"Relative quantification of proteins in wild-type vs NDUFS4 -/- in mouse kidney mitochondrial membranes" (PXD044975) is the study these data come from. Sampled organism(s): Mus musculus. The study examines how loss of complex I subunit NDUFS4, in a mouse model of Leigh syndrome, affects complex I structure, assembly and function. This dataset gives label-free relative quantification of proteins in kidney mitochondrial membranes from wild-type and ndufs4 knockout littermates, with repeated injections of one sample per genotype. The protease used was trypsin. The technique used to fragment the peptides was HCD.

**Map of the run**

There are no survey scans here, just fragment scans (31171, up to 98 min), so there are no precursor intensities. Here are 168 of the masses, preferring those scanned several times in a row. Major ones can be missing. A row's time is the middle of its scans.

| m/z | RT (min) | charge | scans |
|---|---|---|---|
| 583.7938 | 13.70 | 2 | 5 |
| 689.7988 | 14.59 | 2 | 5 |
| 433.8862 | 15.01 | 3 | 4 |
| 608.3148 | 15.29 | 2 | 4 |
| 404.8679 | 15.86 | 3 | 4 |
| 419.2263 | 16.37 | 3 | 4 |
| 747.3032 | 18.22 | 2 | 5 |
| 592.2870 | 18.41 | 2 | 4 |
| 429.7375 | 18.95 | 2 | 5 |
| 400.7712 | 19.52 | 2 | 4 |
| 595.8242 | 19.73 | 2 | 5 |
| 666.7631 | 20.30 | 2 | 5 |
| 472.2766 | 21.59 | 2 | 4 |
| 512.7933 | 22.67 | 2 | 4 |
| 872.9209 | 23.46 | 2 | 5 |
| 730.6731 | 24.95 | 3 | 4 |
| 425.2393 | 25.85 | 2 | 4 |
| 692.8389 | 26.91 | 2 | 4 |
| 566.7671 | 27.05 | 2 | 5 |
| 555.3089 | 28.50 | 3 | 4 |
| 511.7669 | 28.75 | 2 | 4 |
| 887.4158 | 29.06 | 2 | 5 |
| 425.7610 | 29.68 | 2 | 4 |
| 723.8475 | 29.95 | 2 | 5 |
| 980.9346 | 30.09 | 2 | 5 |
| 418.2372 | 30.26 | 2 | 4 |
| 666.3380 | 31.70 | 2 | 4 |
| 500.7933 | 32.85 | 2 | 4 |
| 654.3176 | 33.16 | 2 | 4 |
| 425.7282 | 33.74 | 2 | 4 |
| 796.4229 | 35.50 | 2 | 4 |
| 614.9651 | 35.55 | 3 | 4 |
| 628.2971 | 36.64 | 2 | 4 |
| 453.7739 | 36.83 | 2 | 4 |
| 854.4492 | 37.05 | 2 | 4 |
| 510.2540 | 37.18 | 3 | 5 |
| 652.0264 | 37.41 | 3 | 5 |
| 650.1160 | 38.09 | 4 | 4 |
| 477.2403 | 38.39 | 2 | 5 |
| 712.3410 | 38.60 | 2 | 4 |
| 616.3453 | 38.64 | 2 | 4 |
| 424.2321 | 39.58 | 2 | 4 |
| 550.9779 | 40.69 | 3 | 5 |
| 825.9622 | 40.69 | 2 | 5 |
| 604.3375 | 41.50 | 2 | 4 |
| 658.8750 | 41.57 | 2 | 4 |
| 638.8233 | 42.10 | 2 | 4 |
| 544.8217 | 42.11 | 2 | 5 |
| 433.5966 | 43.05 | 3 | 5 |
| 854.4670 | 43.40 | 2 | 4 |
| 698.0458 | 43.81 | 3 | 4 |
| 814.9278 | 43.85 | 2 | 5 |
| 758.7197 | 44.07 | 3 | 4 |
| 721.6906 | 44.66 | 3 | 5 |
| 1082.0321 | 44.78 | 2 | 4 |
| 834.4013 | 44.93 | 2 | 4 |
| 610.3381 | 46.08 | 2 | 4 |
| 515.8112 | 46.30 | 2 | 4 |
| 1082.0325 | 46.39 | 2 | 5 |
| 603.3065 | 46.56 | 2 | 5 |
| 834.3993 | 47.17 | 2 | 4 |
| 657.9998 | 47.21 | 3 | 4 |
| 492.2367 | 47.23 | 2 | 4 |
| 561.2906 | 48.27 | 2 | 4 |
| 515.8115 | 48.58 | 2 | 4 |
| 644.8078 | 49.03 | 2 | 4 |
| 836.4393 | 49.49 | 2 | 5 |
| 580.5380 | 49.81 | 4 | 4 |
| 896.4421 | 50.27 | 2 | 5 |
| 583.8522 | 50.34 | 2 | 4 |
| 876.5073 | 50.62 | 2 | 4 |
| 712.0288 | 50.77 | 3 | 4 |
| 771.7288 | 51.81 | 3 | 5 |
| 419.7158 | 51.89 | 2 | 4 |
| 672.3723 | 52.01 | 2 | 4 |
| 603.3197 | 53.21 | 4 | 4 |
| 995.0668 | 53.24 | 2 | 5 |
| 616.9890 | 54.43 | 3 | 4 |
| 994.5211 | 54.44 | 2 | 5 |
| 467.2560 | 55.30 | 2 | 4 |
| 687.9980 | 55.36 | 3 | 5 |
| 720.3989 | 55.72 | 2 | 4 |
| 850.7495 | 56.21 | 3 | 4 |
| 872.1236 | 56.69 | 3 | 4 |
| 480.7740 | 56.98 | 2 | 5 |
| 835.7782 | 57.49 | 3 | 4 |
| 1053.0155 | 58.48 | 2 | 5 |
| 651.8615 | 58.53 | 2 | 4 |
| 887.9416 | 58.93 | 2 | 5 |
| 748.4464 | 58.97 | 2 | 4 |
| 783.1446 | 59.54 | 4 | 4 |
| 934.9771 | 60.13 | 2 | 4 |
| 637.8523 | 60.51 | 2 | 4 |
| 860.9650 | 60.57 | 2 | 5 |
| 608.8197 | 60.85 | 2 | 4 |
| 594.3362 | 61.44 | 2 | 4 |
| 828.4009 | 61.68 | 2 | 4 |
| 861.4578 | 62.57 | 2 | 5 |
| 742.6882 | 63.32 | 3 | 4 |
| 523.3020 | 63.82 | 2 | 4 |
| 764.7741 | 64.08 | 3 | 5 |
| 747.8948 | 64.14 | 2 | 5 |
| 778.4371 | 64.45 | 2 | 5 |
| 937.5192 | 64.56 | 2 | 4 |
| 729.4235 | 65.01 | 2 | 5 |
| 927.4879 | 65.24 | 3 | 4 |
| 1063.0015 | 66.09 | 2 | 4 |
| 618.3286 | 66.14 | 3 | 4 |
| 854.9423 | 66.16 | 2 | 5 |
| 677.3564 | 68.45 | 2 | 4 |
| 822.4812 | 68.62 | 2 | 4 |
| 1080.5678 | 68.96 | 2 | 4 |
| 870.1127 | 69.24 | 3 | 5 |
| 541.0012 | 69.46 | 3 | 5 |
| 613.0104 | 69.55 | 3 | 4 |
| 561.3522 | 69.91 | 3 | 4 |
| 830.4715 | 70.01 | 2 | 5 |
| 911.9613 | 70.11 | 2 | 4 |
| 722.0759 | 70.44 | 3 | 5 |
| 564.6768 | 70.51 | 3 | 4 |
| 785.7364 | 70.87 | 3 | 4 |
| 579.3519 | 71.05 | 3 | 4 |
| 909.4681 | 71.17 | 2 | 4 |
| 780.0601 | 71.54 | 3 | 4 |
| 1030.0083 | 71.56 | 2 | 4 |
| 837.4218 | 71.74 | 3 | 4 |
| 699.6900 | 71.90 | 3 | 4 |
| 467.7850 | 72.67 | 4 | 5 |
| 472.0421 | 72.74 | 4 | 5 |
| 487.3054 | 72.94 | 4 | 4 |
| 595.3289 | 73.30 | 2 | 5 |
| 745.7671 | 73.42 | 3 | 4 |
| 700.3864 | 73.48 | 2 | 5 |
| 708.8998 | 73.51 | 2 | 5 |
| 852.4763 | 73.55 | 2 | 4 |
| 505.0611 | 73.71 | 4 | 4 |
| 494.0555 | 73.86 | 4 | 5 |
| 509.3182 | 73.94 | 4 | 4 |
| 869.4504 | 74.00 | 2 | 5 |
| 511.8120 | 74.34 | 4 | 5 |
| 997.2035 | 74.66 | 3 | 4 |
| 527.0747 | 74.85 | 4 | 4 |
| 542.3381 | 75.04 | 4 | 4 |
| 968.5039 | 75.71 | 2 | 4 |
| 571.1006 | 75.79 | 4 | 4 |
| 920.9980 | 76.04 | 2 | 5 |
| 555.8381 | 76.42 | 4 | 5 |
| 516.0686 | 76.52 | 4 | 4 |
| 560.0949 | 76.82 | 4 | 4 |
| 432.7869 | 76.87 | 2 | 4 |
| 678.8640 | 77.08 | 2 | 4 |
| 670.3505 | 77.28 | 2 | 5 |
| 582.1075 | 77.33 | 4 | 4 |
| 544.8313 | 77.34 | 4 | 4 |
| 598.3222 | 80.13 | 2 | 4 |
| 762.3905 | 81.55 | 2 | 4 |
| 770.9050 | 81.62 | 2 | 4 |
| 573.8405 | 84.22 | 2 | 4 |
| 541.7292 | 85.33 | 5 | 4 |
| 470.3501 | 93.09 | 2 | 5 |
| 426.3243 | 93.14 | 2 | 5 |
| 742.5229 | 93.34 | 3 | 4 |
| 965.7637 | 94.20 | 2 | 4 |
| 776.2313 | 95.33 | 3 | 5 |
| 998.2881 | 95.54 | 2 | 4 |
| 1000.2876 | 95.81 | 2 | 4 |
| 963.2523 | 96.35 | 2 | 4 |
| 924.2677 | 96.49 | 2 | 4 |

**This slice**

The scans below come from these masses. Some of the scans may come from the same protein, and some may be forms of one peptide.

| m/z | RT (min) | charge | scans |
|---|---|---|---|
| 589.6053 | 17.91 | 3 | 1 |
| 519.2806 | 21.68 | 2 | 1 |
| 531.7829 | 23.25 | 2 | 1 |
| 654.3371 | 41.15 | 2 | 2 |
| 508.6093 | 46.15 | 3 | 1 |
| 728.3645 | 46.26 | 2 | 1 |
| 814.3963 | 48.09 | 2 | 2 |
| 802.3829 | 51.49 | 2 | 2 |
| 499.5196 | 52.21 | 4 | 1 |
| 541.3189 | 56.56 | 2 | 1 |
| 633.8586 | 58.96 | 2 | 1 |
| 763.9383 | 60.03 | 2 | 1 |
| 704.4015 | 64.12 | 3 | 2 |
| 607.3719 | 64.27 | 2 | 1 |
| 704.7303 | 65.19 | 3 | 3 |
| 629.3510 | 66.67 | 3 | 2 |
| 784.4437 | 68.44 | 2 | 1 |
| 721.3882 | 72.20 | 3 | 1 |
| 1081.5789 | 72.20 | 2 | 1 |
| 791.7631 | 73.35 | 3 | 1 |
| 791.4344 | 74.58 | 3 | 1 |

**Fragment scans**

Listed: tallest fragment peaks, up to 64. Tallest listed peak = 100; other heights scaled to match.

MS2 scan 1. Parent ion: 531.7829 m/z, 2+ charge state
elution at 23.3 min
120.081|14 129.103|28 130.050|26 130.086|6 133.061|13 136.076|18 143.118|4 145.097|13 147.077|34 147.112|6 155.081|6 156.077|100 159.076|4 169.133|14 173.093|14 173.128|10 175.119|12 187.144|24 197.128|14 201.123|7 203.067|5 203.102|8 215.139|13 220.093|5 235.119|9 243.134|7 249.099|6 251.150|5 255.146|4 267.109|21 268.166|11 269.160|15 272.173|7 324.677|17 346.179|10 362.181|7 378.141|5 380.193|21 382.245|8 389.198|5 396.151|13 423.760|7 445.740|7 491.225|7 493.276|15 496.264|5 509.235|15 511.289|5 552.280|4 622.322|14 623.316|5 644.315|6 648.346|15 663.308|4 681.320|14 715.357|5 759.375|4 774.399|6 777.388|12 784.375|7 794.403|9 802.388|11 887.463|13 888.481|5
Peak identities: 145.097 = a2+ | 155.081 = b2-H2O+ | 156.077 = y1+ | 173.093 = b2+ | 251.150 = y2-H2O+ | 268.166 = b3-H2O+ | 269.160 = y2+ | 324.677 = y5++ | 378.141 = int. EHE-H2O | 380.193 = y6-H2O++ | 382.245 = y3+ | 389.198 = y6++ | 396.151 = int. EHE | 445.740 = y7++ | 493.276 = y4-H2O+ | 496.264 = y8++ | 509.235 = int. IEHE | 511.289 = y4+ | 552.280 = b5+ | 648.346 = y5+ | 663.308 = b6-H2O+ | 681.320 = b6+ | 759.375 = y6-H2O+ | 777.388 = y6+ | 794.403 = b7+
Sequence: ATIEHEILH - 99%
From: Meprin A subunit alpha (Mep1a, P28825)

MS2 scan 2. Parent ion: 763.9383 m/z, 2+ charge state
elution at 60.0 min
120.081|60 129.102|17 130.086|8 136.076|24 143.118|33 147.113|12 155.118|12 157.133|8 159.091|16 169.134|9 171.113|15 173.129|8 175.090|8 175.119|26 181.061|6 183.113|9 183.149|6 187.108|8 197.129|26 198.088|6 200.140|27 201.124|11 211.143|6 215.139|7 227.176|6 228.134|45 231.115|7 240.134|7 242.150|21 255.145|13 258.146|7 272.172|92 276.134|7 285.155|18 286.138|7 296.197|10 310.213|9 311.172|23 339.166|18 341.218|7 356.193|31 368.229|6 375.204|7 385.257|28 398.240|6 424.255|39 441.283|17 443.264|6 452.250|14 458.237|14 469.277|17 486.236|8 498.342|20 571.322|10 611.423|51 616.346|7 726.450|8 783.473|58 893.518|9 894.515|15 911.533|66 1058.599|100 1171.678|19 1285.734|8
Peak identities: 120.081 = Imm-F | 143.118 = int. GL-CO | 171.113 = int. GL | 175.119 = y1+ | 183.149 = int. LP-CO | 200.140 = int. LN-CO | 211.143 = int. LP | 227.176 = int. IL | 228.134 = int. LN | 242.150 = b3+ | 255.145 = y2-NH3+ | 272.172 = y2+ | 276.134 = int. FQ | 285.155 = int. GLN | 286.138 = int. GDI | 339.166 = b4-NH3+ | 341.218 = int. LNL | 356.193 = b4+ | 368.229 = y3-NH3+ | 375.204 = int. NLF | 385.257 = y3+ | 398.240 = int. GLNL | 441.283 = a5+ | 452.250 = b5-NH3+ | 469.277 = b5+ | 498.342 = y4+ | 611.423 = y5+ | 616.346 = b6+ | 726.450 = y6+ | 783.473 = y7+ | 893.518 = y8-H2O+ | 911.533 = y8+ | 1058.599 = y9+ | 1171.678 = y10+ | 1285.734 = y11+
Sequence: AGLNLFQGDILLPR - 99%
From: Meprin A subunit alpha (Mep1a, P28825)

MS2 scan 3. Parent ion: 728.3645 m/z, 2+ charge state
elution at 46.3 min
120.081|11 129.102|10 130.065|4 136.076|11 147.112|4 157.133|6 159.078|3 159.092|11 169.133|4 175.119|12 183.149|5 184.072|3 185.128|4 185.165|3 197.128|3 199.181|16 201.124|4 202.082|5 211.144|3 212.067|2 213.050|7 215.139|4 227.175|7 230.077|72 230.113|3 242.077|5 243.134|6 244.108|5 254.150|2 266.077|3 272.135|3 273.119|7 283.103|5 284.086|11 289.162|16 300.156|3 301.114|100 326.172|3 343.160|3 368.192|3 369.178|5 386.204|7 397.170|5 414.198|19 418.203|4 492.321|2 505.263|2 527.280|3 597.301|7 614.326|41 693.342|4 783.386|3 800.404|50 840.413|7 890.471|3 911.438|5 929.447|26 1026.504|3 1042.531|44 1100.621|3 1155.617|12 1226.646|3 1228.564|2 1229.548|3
Peak identities: 157.133 = int. AI-CO | 159.092 = Imm-W | 169.133 = int. PV-CO | 175.119 = y1+ | 185.128 = int. AI | 197.128 = int. PV | 199.181 = int. IL-CO | 202.082 = a2+ | 212.067 = b2-H2O+ | 213.050 = b2-NH3+ | 215.139 = int. LE-CO | 227.175 = int. IL | 230.077 = b2+ | 243.134 = int. LE | 272.135 = y2-NH3+ | 273.119 = a3+ | 283.103 = b3-H2O+ | 284.086 = b3-NH3+ | 289.162 = y2+ | 300.156 = int. DAI | 301.114 = b3+ | 326.172 = int. PVE | 343.160 = int. VEN | 386.204 = a4+ | 397.170 = b4-NH3+ | 414.198 = b4+ | 418.203 = y3+ | 527.280 = b5+ | 597.301 = y5-NH3+ | 614.326 = y5+ | 800.404 = y6+ | 911.438 = y7-H2O+ | 929.447 = y7+ | 1042.531 = y8+ | 1155.617 = y9+ | 1226.646 = y10+
Sequence: NDAILEWPVENR - 99%
From: Meprin A subunit alpha (Mep1a, P28825)

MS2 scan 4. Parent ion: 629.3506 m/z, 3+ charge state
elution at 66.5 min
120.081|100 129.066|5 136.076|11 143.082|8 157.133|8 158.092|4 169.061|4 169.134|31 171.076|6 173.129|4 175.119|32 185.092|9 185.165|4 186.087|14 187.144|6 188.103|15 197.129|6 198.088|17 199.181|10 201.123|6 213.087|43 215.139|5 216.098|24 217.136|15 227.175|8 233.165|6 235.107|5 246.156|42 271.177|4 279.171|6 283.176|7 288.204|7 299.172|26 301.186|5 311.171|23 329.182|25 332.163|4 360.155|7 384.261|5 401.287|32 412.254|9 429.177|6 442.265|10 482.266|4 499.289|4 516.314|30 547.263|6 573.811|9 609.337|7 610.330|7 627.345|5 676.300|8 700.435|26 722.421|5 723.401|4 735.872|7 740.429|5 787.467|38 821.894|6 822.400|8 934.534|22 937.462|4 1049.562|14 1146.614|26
Peak identities: 120.081 = Imm-F | 158.092 = y1-NH3+ | 175.119 = y1+ | 185.092 = int. PD-CO | 186.087 = int. GQ | 187.144 = int. TI-CO | 188.103 = a2+ | 197.129 = int. TI-H2O | 198.088 = b2-H2O+ | 199.181 = int. II-CO | 213.087 = int. PD | 215.139 = int. TI | 216.098 = b2+ | 227.175 = int. II | 235.107 = int. FS | 271.177 = y2-NH3+ | 288.204 = y2+ | 299.172 = int. IGQ | 301.186 = a3+ | 311.171 = b3-H2O+ | 329.182 = b3+ | 360.155 = int. PDF | 384.261 = y3-NH3+ | 401.287 = y3+ | 412.254 = int. IIGQ | 442.265 = b4+ | 499.289 = b5+ | 516.314 = y4+ | 573.811 = y10++ | 609.337 = b6-H2O+ | 627.345 = b6+ | 700.435 = y6+ | 722.421 = b7-H2O+ | 723.401 = b7-NH3+ | 740.429 = b7+ | 787.467 = y7+ | 934.534 = y8+ | 1049.562 = y9+ | 1146.614 = y10+
Sequence: NTIIGQLPDFSAIDLIR - 99%
From: Meprin A subunit alpha (Mep1a, P28825)

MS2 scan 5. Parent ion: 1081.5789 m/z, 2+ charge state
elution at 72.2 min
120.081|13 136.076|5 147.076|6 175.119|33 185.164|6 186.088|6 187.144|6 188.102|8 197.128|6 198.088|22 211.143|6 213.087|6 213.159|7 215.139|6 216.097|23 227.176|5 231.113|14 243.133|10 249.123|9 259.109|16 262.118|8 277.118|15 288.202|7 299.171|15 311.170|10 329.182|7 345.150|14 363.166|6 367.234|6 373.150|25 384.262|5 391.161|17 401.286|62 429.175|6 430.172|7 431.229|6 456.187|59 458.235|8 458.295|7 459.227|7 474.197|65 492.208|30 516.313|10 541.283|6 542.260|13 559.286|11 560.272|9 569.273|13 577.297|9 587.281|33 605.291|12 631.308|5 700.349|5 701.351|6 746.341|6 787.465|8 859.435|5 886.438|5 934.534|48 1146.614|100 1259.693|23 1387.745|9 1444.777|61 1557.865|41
Compared with scan 4, this peptide measures about 276.11 Da heavier. Recurring here: that scan's y1+, y2+, y3+, y4+, y7+, y8+ and y10+. Moved by the same mass: scan 4's b2+ to 492.208 (b4+ here), b3+ to 605.291 (b5+ here).
Peak identities: 120.081 = Imm-F | 175.119 = y1+ | 186.088 = int. GQ | 187.144 = int. TI-CO | 188.102 = int. NT-CO | 197.128 = int. TI-H2O | 198.088 = int. NT-H2O | 211.143 = int. LP | 213.087 = int. PD | 215.139 = int. TI | 216.097 = int. NT | 227.176 = int. II | 249.123 = a2+ | 259.109 = b2-H2O+ | 262.118 = int. FN | 277.118 = b2+ | 288.202 = y2+ | 299.171 = int. IGQ | 311.170 = int. NTI-H2O | 329.182 = int. NTI | 363.166 = a3+ | 373.150 = b3-H2O+ | 384.262 = y3-NH3+ | 391.161 = b3+ | 401.286 = y3+ | 474.197 = b4-H2O+ | 492.208 = b4+ | 516.313 = y4+ | 577.297 = a5+ | 587.281 = b5-H2O+ | 605.291 = b5+ | 631.308 = int. PDFSAI | 701.351 = b6-NH3+ | 787.465 = y7+ | 934.534 = y8+ | 1146.614 = y10+ | 1259.693 = y11+ | 1387.745 = y12+ | 1444.777 = y13+ | 1557.865 = y14+
Sequence: EFNTIIGQLPDFSAIDLIR - 99%
From: Meprin A subunit alpha (Mep1a, P28825)

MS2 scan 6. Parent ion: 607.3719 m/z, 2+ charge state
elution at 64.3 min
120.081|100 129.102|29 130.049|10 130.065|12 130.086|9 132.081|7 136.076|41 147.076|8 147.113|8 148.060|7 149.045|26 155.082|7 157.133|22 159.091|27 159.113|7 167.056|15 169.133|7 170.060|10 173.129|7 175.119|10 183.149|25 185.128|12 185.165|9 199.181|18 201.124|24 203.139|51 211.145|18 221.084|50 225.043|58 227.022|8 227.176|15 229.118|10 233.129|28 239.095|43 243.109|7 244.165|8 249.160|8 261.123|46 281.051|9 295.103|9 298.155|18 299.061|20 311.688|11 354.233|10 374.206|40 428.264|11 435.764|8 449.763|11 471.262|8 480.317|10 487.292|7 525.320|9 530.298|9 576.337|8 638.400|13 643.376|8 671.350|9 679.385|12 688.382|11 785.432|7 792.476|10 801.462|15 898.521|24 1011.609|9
Peak identities: 136.076 = Imm-Y | 159.091 = Imm-W | 185.128 = y2-H2O+ | 203.139 = y2+ | 298.155 = b2-NH3+ | 428.264 = b3+ | 449.763 = b7++ | 525.320 = b4+ | 576.337 = y5+ | 638.400 = b5+ | 898.521 = b7+ | 1011.609 = b8+
Sequence: WKLPIPYILA - 98%
From: Meprin A subunit alpha (Mep1a, P28825)

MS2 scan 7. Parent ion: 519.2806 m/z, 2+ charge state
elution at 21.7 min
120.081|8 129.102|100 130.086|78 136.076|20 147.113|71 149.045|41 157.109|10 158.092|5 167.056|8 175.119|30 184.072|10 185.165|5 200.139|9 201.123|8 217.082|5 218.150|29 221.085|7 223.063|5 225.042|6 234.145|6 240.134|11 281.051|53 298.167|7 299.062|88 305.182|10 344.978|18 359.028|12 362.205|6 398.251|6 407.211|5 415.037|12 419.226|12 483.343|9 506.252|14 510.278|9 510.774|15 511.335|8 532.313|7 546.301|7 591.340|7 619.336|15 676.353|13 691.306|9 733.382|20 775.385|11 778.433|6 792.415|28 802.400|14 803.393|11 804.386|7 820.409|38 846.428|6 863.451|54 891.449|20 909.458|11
Peak identities: 129.102 = y1-H2O+ | 130.086 = y1-NH3+ | 136.076 = Imm-Y | 147.113 = y1+ | 200.139 = y2-H2O+ | 201.123 = y2-NH3+ | 218.150 = y2+ | 305.182 = y3+ | 362.205 = y4+ | 419.226 = y5+ | 506.252 = b3+ | 510.278 = precursor-H2O++ | 510.774 = precursor-NH3++ | 532.313 = y6+ | 591.340 = a4+ | 619.336 = b4+ | 676.353 = b5+ | 733.382 = b6+ | 792.415 = a7+ | 802.400 = b7-H2O+ | 803.393 = b7-NH3+ | 820.409 = b7+ | 863.451 = y8-H2O+ | 891.449 = b8+
Sequence: RWYLGGSAK - 99%
From: Isoform 2 of Sodium/potassium-transporting ATPase subunit gamma (Fxyd2, Q04646-2) (or a close relative)

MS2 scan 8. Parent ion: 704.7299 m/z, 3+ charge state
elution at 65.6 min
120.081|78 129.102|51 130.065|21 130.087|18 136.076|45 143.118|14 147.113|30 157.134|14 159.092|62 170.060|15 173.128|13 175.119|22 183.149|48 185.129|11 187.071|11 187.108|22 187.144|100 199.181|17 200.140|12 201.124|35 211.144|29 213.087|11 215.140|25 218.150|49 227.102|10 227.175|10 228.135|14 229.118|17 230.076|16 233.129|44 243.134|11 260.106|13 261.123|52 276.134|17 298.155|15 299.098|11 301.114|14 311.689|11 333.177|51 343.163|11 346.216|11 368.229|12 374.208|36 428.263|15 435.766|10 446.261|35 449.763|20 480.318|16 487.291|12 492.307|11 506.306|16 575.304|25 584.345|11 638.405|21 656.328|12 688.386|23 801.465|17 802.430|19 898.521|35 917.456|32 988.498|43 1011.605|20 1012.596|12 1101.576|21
Compared with scan 6, this peptide measures about 898.44 Da heavier. Shared peaks include scan 6's b3+, b5+, b7+, b7++ and b8+. Shifted by that mass: that scan's y2+ to 1101.576 (y10+ here).
Peak identities: 129.102 = y1-H2O+ | 130.087 = y1-NH3+ | 136.076 = Imm-Y | 147.113 = y1+ | 157.134 = int. LA-CO | 159.092 = Imm-W | 183.149 = int. LP-CO | 185.129 = int. LA | 187.071 = int. AD | 199.181 = int. IL-CO | 200.140 = y2-H2O+ | 201.124 = y2-NH3+ | 211.144 = int. LP | 215.140 = int. LE-CO | 218.150 = y2+ | 227.175 = int. IL | 228.135 = int. NL | 229.118 = int. LN(deam) | 230.076 = int. DN | 233.129 = int. PY-CO | 243.134 = int. LE | 261.123 = int. PY | 298.155 = b2-NH3+ | 301.114 = int. ADN | 333.177 = y3+ | 343.163 = int. DNL | 368.229 = b6++ | 374.208 = int. IPY | 428.263 = b3+ | 446.261 = y4+ | 449.763 = b7++ | 487.291 = int. IPYI | 506.306 = b8++ | 575.304 = y5+ | 584.345 = int. PIPYI | 638.405 = b5+ | 688.386 = y6+ | 802.430 = y7+ | 898.521 = b7+ | 917.456 = y8+ | 988.498 = y9+ | 1011.605 = b8+ | 1101.576 = y10+
Sequence: WKLPIPYILADNLELN(deam)AK - 99%
From: Meprin A subunit alpha (Mep1a, P28825)

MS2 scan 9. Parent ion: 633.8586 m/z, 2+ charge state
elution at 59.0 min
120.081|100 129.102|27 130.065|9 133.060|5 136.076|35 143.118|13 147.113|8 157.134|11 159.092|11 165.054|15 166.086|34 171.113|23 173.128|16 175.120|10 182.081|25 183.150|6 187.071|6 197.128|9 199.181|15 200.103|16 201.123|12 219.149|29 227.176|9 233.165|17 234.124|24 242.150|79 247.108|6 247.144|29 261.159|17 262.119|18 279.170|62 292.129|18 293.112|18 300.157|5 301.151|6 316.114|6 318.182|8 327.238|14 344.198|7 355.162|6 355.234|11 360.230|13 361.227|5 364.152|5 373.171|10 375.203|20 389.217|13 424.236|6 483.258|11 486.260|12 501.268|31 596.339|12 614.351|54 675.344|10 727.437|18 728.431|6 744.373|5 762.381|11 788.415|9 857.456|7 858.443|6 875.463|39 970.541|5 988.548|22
Peak identities: 120.081 = Imm-F | 166.086 = y1+ | 234.124 = a2+ | 261.159 = y2-H2O+ | 262.119 = b2+ | 279.170 = y2+ | 301.151 = int. KGD | 373.171 = int. GDSL | 375.203 = b3+ | 486.260 = b9-NH3++ | 675.344 = b6+ | 744.373 = b7-H2O+ | 762.381 = b7+ | 857.456 = b8-H2O+ | 858.443 = b8-NH3+ | 875.463 = b8+ | 970.541 = b9-H2O+ | 988.548 = b9+
Sequence: NFLKGDSLIIF - 99%
From: Meprin A subunit alpha (Mep1a, P28825)

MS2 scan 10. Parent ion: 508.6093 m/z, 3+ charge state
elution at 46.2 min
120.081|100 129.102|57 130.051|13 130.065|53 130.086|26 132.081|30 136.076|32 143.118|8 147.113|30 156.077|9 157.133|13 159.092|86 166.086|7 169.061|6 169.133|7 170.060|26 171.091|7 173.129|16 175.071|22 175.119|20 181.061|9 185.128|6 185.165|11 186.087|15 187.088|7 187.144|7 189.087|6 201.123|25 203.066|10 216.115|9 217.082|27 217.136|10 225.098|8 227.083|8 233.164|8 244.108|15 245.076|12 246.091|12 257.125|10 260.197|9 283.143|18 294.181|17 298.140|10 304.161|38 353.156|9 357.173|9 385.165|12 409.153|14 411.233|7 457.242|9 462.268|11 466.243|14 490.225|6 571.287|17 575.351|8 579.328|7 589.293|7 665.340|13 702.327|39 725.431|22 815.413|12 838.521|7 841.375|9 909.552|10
Peak identities: 129.102 = y1-H2O+ | 130.086 = y1-NH3+ | 147.113 = y1+ | 159.092 = Imm-W | 187.144 = y3++ | 216.115 = a2+ | 244.108 = b2+ | 260.197 = y2+ | 725.431 = y6+ | 838.521 = y7+ | 909.552 = y8+
Sequence: WGWGQAISHQLLK - 95%
From: Meprin A subunit alpha (Mep1a, P28825)

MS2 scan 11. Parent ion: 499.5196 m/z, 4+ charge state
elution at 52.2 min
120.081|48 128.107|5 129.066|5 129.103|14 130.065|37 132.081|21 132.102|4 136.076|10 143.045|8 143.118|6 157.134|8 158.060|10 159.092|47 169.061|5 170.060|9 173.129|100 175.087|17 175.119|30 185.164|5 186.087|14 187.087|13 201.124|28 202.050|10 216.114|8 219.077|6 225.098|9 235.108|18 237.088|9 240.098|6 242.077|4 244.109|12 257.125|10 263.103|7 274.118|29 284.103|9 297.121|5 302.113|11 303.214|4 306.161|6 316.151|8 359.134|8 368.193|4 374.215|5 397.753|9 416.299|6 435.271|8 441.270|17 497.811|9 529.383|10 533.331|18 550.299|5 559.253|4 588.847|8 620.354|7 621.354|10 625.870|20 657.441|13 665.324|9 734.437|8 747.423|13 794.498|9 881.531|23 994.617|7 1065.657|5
Peak identities: 159.092 = Imm-W | 173.129 = a2+ | 175.119 = y1+ | 186.087 = int. GQ | 201.124 = b2+ | 216.114 = int. WG-CO | 225.098 = int. SH | 244.109 = int. WG | 257.125 = int. GQA | 274.118 = int. DW-CO | 302.113 = int. DW | 303.214 = y2+ | 316.151 = b3+ | 359.134 = int. DWG | 397.753 = y6++ | 416.299 = y3+ | 441.270 = y7++ | 497.811 = y8++ | 529.383 = y4+ | 533.331 = y9++ | 559.253 = b5+ | 588.847 = y10-NH3++ | 625.870 = y11++ | 657.441 = y5+ | 747.423 = y13++ | 794.498 = y6+ | 881.531 = y7+ | 994.617 = y8+ | 1065.657 = y9+
Sequence: SLDWGWGQAISHQLLKR - 99%
From: Meprin A subunit alpha (Mep1a, P28825)

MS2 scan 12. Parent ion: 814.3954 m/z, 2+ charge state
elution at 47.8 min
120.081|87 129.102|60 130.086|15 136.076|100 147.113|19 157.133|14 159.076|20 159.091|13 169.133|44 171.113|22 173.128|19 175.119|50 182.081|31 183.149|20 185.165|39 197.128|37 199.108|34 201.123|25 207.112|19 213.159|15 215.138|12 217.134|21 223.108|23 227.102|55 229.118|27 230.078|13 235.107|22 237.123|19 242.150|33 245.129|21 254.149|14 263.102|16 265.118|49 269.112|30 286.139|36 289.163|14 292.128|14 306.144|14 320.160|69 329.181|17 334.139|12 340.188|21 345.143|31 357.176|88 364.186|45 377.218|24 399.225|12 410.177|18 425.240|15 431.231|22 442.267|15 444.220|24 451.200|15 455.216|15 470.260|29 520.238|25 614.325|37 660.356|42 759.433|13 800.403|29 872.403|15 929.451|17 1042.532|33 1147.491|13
Compared with scan 3, this peptide measures about 172.06 Da heavier. Recurring here: scan 3's y1+, y2+, y5+, y6+, y7+ and y8+.
Peak identities: 159.091 = Imm-W | 175.119 = y1+ | 289.163 = y2+ | 614.325 = y5+ | 800.403 = y6+ | 929.451 = y7+ | 1042.532 = y8+
Sequence: GDNDAILEWPVENR - 75%
From: Meprin A subunit alpha (Mep1a, P28825), if the peptide is right

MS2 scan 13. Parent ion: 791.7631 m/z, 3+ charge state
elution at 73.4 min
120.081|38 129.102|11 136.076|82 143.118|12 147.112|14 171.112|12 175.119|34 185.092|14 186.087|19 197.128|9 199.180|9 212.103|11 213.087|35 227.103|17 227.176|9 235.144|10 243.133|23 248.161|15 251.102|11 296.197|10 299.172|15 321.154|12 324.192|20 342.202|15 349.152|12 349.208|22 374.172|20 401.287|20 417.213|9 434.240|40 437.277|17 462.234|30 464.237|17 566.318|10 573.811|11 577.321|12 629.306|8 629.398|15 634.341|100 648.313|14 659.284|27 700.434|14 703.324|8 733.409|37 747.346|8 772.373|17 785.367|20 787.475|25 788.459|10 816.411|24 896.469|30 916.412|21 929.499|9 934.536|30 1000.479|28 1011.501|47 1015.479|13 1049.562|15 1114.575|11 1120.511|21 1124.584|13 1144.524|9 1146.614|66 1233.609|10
Relative to scan 5, the neutral mass is about 211.12 Da heavier. Shared peaks include that scan's y1+, y3+, y8+ and y10+. Shifted by that mass: scan 5's b4+ to 703.324 (b6+ here), b5+ to 816.411 (b7+ here).
Peak identities: 120.081 = Imm-F | 175.119 = y1+ | 299.172 = int. IGQ | 342.202 = int. IDL | 374.172 = int. PEF | 401.287 = y3+ | 573.811 = y10++ | 629.398 = y5+ | 700.434 = y6+ | 703.324 = b6+ | 816.411 = b7+ | 929.499 = b8+ | 934.536 = y8+ | 1049.562 = y9+ | 1114.575 = b10+ | 1146.614 = y10+
Sequence: IPEFN(deam)TIIGQLPDFSAIDLIR - 95%
From: Meprin A subunit alpha (Mep1a, P28825)

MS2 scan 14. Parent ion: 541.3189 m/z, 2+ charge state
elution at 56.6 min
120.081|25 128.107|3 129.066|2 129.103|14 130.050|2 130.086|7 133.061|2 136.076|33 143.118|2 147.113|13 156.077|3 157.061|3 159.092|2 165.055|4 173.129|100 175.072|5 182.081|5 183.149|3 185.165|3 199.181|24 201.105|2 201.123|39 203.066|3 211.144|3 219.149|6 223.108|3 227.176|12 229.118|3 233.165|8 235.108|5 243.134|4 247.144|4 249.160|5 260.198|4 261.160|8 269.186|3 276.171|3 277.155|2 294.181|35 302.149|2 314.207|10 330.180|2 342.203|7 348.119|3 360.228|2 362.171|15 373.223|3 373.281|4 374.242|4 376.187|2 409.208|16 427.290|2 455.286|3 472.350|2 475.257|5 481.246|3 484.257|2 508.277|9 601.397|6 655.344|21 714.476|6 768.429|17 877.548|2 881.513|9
Peak identities: 120.081 = Imm-F | 129.103 = y1-H2O+ | 130.086 = y1-NH3+ | 147.113 = y1+ | 173.129 = a2+ | 199.181 = int. LI-CO | 201.123 = b2+ | 219.149 = int. FV-CO | 227.176 = int. LI | 233.165 = int. IF-CO | 247.144 = int. FV | 261.160 = int. IF | 276.171 = y2-H2O+ | 277.155 = y2-NH3+ | 294.181 = y2+ | 314.207 = b3+ | 360.228 = int. IFV | 362.171 = int. FVD | 374.242 = int. IIF | 409.208 = y3+ | 427.290 = b4+ | 475.257 = int. IFVD | 508.277 = y4+ | 655.344 = y5+ | 768.429 = y6+ | 881.513 = y7+
Sequence: SLIIFVDFK - 99%
From: Meprin A subunit alpha (Mep1a, P28825)

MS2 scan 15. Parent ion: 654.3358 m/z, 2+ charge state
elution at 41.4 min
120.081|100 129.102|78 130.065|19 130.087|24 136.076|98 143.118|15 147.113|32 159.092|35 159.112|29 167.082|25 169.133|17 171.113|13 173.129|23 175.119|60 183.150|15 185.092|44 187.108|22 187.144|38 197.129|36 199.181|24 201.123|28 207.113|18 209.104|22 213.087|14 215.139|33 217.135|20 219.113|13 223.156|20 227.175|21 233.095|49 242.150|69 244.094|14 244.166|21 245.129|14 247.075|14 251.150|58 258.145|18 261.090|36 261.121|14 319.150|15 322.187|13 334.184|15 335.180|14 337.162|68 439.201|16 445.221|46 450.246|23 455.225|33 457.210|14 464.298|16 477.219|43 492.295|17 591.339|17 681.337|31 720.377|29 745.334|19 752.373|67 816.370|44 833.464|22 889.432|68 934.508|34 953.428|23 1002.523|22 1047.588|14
Peak identities: 129.102 = y1-H2O+ | 130.087 = y1-NH3+ | 147.113 = y1+ | 233.095 = a2+ | 258.145 = y2-H2O+ | 261.090 = b2+ | 457.210 = b4-H2O+ | 591.339 = y5+ | 720.377 = y6+ | 833.464 = y7+ | 934.508 = y8+ | 1047.588 = y9+
Sequence: EMITLETTLEK - 80%
Probable second peptide in the scan: GAILHAFEM(ox)FR/2 at m/z 654.33, with 175.119 = y1+ | 242.150 = b3+ | 322.187 = y2+ | 492.295 = b5+ | 745.334 = y5+ | 816.370 = y6+ | 953.428 = y7+

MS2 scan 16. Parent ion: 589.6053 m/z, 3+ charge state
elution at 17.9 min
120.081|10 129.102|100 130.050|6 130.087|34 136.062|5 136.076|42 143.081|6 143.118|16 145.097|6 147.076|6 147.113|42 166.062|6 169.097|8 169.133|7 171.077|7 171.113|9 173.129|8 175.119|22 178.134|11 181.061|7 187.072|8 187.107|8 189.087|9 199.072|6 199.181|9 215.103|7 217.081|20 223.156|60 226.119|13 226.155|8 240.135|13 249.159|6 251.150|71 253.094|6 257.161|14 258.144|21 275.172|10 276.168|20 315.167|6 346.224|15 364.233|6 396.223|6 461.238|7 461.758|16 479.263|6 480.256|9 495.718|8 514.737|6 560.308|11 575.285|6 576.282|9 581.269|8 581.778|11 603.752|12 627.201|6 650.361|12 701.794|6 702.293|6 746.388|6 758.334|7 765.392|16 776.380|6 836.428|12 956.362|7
Peak identities: 129.102 = y1-H2O+ | 130.087 = y1-NH3+ | 147.113 = y1+ | 223.156 = a2+ | 240.135 = b4++ | 251.150 = b2+ | 257.161 = y2-H2O+ | 258.144 = y2-NH3+ | 275.172 = y2+ | 346.224 = b3-H2O+ | 364.233 = b3+ | 461.238 = y4+ | 479.263 = b4+ | 495.718 = b9++ | 514.737 = y9++ | 560.308 = y5+ | 603.752 = b11++ | 701.794 = y13++ | 702.293 = y13++ isotope | 758.334 = y14++ | 776.380 = y7+
Sequence: HLLN(deam)GSDHDTDVGEQK isolated at M+1 - 90%
From: Meprin A subunit alpha (Mep1a, P28825)

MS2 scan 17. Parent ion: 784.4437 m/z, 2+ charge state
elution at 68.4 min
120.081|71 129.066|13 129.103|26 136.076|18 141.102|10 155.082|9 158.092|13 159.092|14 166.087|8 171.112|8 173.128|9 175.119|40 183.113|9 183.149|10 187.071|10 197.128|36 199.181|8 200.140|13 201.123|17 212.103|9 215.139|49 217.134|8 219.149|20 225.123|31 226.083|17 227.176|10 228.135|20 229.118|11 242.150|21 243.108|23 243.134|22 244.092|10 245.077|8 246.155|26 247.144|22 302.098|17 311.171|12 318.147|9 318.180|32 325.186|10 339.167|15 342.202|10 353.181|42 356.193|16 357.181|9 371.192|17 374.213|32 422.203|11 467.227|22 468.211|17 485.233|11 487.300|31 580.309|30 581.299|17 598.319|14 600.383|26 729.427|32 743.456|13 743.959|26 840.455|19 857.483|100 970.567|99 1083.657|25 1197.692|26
Peak identities: 158.092 = y1-NH3+ | 175.119 = y1+ | 199.181 = int. LI-CO | 200.140 = int. NL-CO | 215.139 = a2+ | 225.123 = b2-H2O+ | 227.176 = int. LI | 228.135 = int. NL | 242.150 = int. LQ | 243.108 = int. QN | 243.134 = b2+ | 246.155 = y2+ | 353.181 = b3-H2O+ | 356.193 = int. LQN | 371.192 = b3+ | 374.213 = y3+ | 467.227 = b4-H2O+ | 468.211 = b4-NH3+ | 485.233 = b4+ | 487.300 = y4+ | 580.309 = b5-H2O+ | 581.299 = b5-NH3+ | 598.319 = b5+ | 600.383 = y5+ | 729.427 = y6+ | 840.455 = y7-NH3+ | 857.483 = y7+ | 970.567 = y8+ | 1083.657 = y9+ | 1197.692 = y10+
Sequence: ELQNLIQELLQAR - 99%
From: Calbindin (Calb1, P12658)

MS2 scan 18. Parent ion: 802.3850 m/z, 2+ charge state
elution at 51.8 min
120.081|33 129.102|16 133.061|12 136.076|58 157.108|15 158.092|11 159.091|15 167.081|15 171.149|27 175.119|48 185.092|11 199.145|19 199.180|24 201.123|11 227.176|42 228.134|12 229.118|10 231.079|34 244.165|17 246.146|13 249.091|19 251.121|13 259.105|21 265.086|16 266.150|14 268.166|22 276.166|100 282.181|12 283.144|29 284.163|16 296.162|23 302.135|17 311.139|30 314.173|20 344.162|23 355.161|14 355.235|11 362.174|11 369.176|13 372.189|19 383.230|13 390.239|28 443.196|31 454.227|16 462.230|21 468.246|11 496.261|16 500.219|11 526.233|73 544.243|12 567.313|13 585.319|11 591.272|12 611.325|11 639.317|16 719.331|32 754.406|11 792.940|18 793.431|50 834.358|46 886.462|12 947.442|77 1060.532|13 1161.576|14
Peak identities: 157.108 = y1-H2O+ | 158.092 = y1-NH3+ | 175.119 = y1+ | 268.166 = a3+ | 276.166 = y2+ | 296.162 = b3+ | 344.162 = int. IM(ox)T-H2O | 362.174 = int. IM(ox)T | 443.196 = b4+ | 462.230 = y4+ | 526.233 = b5-H2O+ | 544.243 = b5+ | 591.272 = y5+ | 639.317 = b6-H2O+ | 719.331 = y6+ | 834.358 = y7+ | 947.442 = y8+ | 1060.532 = y9+ | 1161.576 = y10+
Sequence: (pyro)-QAIM(ox)TILDQEADTR - 99%
From: Meprin A subunit alpha (Mep1a, P28825)

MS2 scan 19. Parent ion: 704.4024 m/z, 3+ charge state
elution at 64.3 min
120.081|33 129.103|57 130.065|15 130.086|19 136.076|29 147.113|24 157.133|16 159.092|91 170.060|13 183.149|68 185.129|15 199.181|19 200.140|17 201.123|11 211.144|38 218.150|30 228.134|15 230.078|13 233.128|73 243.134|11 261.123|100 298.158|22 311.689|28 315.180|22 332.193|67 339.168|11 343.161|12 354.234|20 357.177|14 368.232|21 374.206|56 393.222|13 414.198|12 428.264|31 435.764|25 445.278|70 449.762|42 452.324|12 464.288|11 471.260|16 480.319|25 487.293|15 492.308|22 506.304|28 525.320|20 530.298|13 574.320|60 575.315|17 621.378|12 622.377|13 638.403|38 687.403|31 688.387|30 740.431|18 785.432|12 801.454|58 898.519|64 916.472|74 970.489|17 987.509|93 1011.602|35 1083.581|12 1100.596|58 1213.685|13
Compared with scan 8, the neutral mass is about 0.98 Da lighter. Shared peaks include scan 8's b5+, b6++, b7+, b7++, b8+, b8++, y1+ and y2+. Shifted by that mass: scan 8's y3+ to 332.193, y4+ to 445.278, y5+ to 574.320, y6+ to 687.403, y7+ to 801.454.
Peak identities: 129.103 = y1-H2O+ | 130.086 = y1-NH3+ | 136.076 = Imm-Y | 147.113 = y1+ | 157.133 = int. LA-CO | 159.092 = Imm-W | 183.149 = int. LP-CO | 185.129 = int. LA | 200.140 = y2-H2O+ | 201.123 = y2-NH3+ | 211.144 = int. LP | 218.150 = y2+ | 228.134 = int. NL | 230.078 = int. DN | 233.128 = int. PY-CO | 243.134 = int. LE | 261.123 = int. PY | 298.158 = b2-NH3+ | 315.180 = b2+ | 332.193 = y3+ | 339.168 = int. NLE-H2O | 343.161 = int. DNL | 357.177 = int. NLE | 368.232 = b6++ | 374.206 = int. IPY | 414.198 = int. LADN | 428.264 = b3+ | 445.278 = y4+ | 449.762 = b7++ | 452.324 = int. KLPI | 471.260 = int. PIPY | 487.293 = int. IPYI | 506.304 = b8++ | 525.320 = b4+ | 574.320 = y5+ | 621.378 = b5-NH3+ | 638.403 = b5+ | 687.403 = y6+ | 785.432 = y14-NH3++ | 801.454 = y7+ | 898.519 = b7+ | 916.472 = y8+ | 970.489 = y9-NH3+ | 987.509 = y9+ | 1011.602 = b8+ | 1100.596 = y10+ | 1213.685 = y11+
Sequence: WKLPIPYILADNLELNAK - 99%
From: Meprin A subunit alpha (Mep1a, P28825)

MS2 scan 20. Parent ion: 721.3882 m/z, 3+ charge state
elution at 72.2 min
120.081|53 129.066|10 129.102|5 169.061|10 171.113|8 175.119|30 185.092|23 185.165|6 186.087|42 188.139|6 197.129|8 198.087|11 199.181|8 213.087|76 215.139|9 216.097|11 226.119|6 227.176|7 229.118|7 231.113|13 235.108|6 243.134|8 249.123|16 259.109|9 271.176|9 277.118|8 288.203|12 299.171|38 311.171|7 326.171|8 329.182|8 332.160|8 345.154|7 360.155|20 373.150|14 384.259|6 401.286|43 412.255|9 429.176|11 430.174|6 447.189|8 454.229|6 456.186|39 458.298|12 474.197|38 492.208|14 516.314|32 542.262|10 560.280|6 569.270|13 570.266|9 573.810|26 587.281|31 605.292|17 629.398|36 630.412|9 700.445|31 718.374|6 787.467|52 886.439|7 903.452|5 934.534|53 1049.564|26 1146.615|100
Same neutral mass as scan 5, in a different charge state and at about the same time. Shared peaks include that scan's b5+, y1+, y2+, y3+, y4+, y7+, y8+ and y10+.
Peak identities: 120.081 = Imm-F | 171.113 = int. IG | 175.119 = y1+ | 185.092 = int. PD-CO | 186.087 = int. GQ | 197.129 = int. TI-H2O | 198.087 = int. NT-H2O | 199.181 = int. II-CO | 213.087 = int. PD | 215.139 = int. TI | 216.097 = int. NT | 227.176 = int. II | 229.118 = int. ID | 235.108 = int. FS | 249.123 = a2+ | 259.109 = b2-H2O+ | 271.176 = y2-NH3+ | 277.118 = b2+ | 288.203 = y2+ | 299.171 = int. IGQ | 311.171 = int. NTI-H2O | 326.171 = int. LPD | 329.182 = int. NTI | 360.155 = int. PDF | 373.150 = b3-H2O+ | 384.259 = y3-NH3+ | 401.286 = y3+ | 412.255 = int. IIGQ | 447.189 = int. PDFS | 454.229 = int. QLPD | 474.197 = b4-H2O+ | 492.208 = b4+ | 516.314 = y4+ | 573.810 = y10++ | 587.281 = b5-H2O+ | 605.292 = b5+ | 629.398 = y5+ | 718.374 = b6+ | 787.467 = y7+ | 903.452 = b8+ | 934.534 = y8+ | 1049.564 = y9+ | 1146.615 = y10+
Sequence: EFNTIIGQLPDFSAIDLIR - 99%
From: Meprin A subunit alpha (Mep1a, P28825)

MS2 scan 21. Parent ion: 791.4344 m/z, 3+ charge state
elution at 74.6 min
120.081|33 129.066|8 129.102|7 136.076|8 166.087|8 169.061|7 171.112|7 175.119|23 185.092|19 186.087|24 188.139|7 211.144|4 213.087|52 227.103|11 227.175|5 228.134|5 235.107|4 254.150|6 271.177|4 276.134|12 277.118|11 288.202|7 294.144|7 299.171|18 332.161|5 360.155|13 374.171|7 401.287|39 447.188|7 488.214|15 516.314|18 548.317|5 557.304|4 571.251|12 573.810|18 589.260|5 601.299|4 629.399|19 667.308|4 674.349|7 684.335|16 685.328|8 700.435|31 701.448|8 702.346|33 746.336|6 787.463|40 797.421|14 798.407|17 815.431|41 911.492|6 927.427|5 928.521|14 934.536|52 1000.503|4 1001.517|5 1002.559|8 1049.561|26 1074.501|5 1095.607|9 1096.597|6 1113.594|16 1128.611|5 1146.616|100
Compared with scan 13, this peptide measures about 0.99 Da lighter. Shared peaks include scan 13's y1+, y3+, y5+, y6+, y8+, y9+, y10+ and y10++. Shifted by that mass: scan 13's b6+ to 702.346, b7+ to 815.431, b8+ to 928.521, b10+ to 1113.594.
Peak identities: 120.081 = Imm-F | 171.112 = int. IG | 175.119 = y1+ | 185.092 = int. PD-CO | 186.087 = int. GQ | 211.144 = b2+ | 213.087 = int. PD | 227.103 = int. PE | 227.175 = int. II | 235.107 = int. FS | 271.177 = y2-NH3+ | 277.118 = int. EF | 288.202 = y2+ | 299.171 = int. IGQ | 360.155 = int. PDF | 374.171 = int. PEF | 401.287 = y3+ | 447.188 = int. PDFS | 488.214 = int. PEFN | 516.314 = y4+ | 573.810 = y10++ | 589.260 = int. PEFNT | 601.299 = b5+ | 629.399 = y5+ | 674.349 = a6+ | 684.335 = b6-H2O+ | 700.435 = y6+ | 702.346 = b6+ | 787.463 = y7+ | 797.421 = b7-H2O+ | 798.407 = b7-NH3+ | 815.431 = b7+ | 911.492 = b8-NH3+ | 928.521 = b8+ | 934.536 = y8+ | 1049.561 = y9+ | 1113.594 = b10+ | 1128.611 = y10-H2O+ | 1146.616 = y10+
Sequence: IPEFNTIIGQLPDFSAIDLIR - 99%
From: Meprin A subunit alpha (Mep1a, P28825)

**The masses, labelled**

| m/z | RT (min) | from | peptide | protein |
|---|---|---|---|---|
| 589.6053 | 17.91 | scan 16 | HLLN(deam)GSDHDTDVGEQK isolated at M+1 | Mep1a |
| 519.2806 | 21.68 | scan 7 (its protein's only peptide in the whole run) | RWYLGGSAK | Fxyd2 (or a close relative) (rests on one peptide) |
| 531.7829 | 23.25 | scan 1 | ATIEHEILH | Mep1a |
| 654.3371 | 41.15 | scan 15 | EMITLETTLEK (uncertain) | - |
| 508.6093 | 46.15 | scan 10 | WGWGQAISHQLLK | Mep1a |
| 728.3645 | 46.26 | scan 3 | NDAILEWPVENR | Mep1a |
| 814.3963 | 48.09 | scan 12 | GDNDAILEWPVENR (uncertain) | Mep1a, if the peptide is right |
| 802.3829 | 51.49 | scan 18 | (pyro)-QAIM(ox)TILDQEADTR | Mep1a |
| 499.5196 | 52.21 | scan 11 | SLDWGWGQAISHQLLKR | Mep1a |
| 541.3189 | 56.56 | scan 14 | SLIIFVDFK | Mep1a |
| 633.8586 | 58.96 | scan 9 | NFLKGDSLIIF | Mep1a |
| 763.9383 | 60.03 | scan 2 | AGLNLFQGDILLPR | Mep1a |
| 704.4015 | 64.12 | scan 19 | WKLPIPYILADNLELNAK | Mep1a |
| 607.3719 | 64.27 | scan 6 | WKLPIPYILA | Mep1a |
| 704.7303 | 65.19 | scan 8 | WKLPIPYILADNLELN(deam)AK | Mep1a |
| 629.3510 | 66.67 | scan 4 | NTIIGQLPDFSAIDLIR | Mep1a |
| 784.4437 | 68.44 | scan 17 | ELQNLIQELLQAR | Calb1 |
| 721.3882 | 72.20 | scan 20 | EFNTIIGQLPDFSAIDLIR | Mep1a |
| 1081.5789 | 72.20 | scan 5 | EFNTIIGQLPDFSAIDLIR | Mep1a |
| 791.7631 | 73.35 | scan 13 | IPEFN(deam)TIIGQLPDFSAIDLIR | Mep1a |
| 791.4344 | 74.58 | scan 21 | IPEFNTIIGQLPDFSAIDLIR | Mep1a |

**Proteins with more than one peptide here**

- Scans 1, 2, 3, 4, 5, 6, 8, 9, 10, 11, 13, 14, 16, 18, 19, 20 and 21: 14 peptides of Meprin A subunit alpha (Mep1a, P28825). These scans cover residues 25-40, 49-62, 74-91, 150-158, 231-251, 494-519, 563-579 and 581-595 of its 747 residues. Scan 12 may belong here too.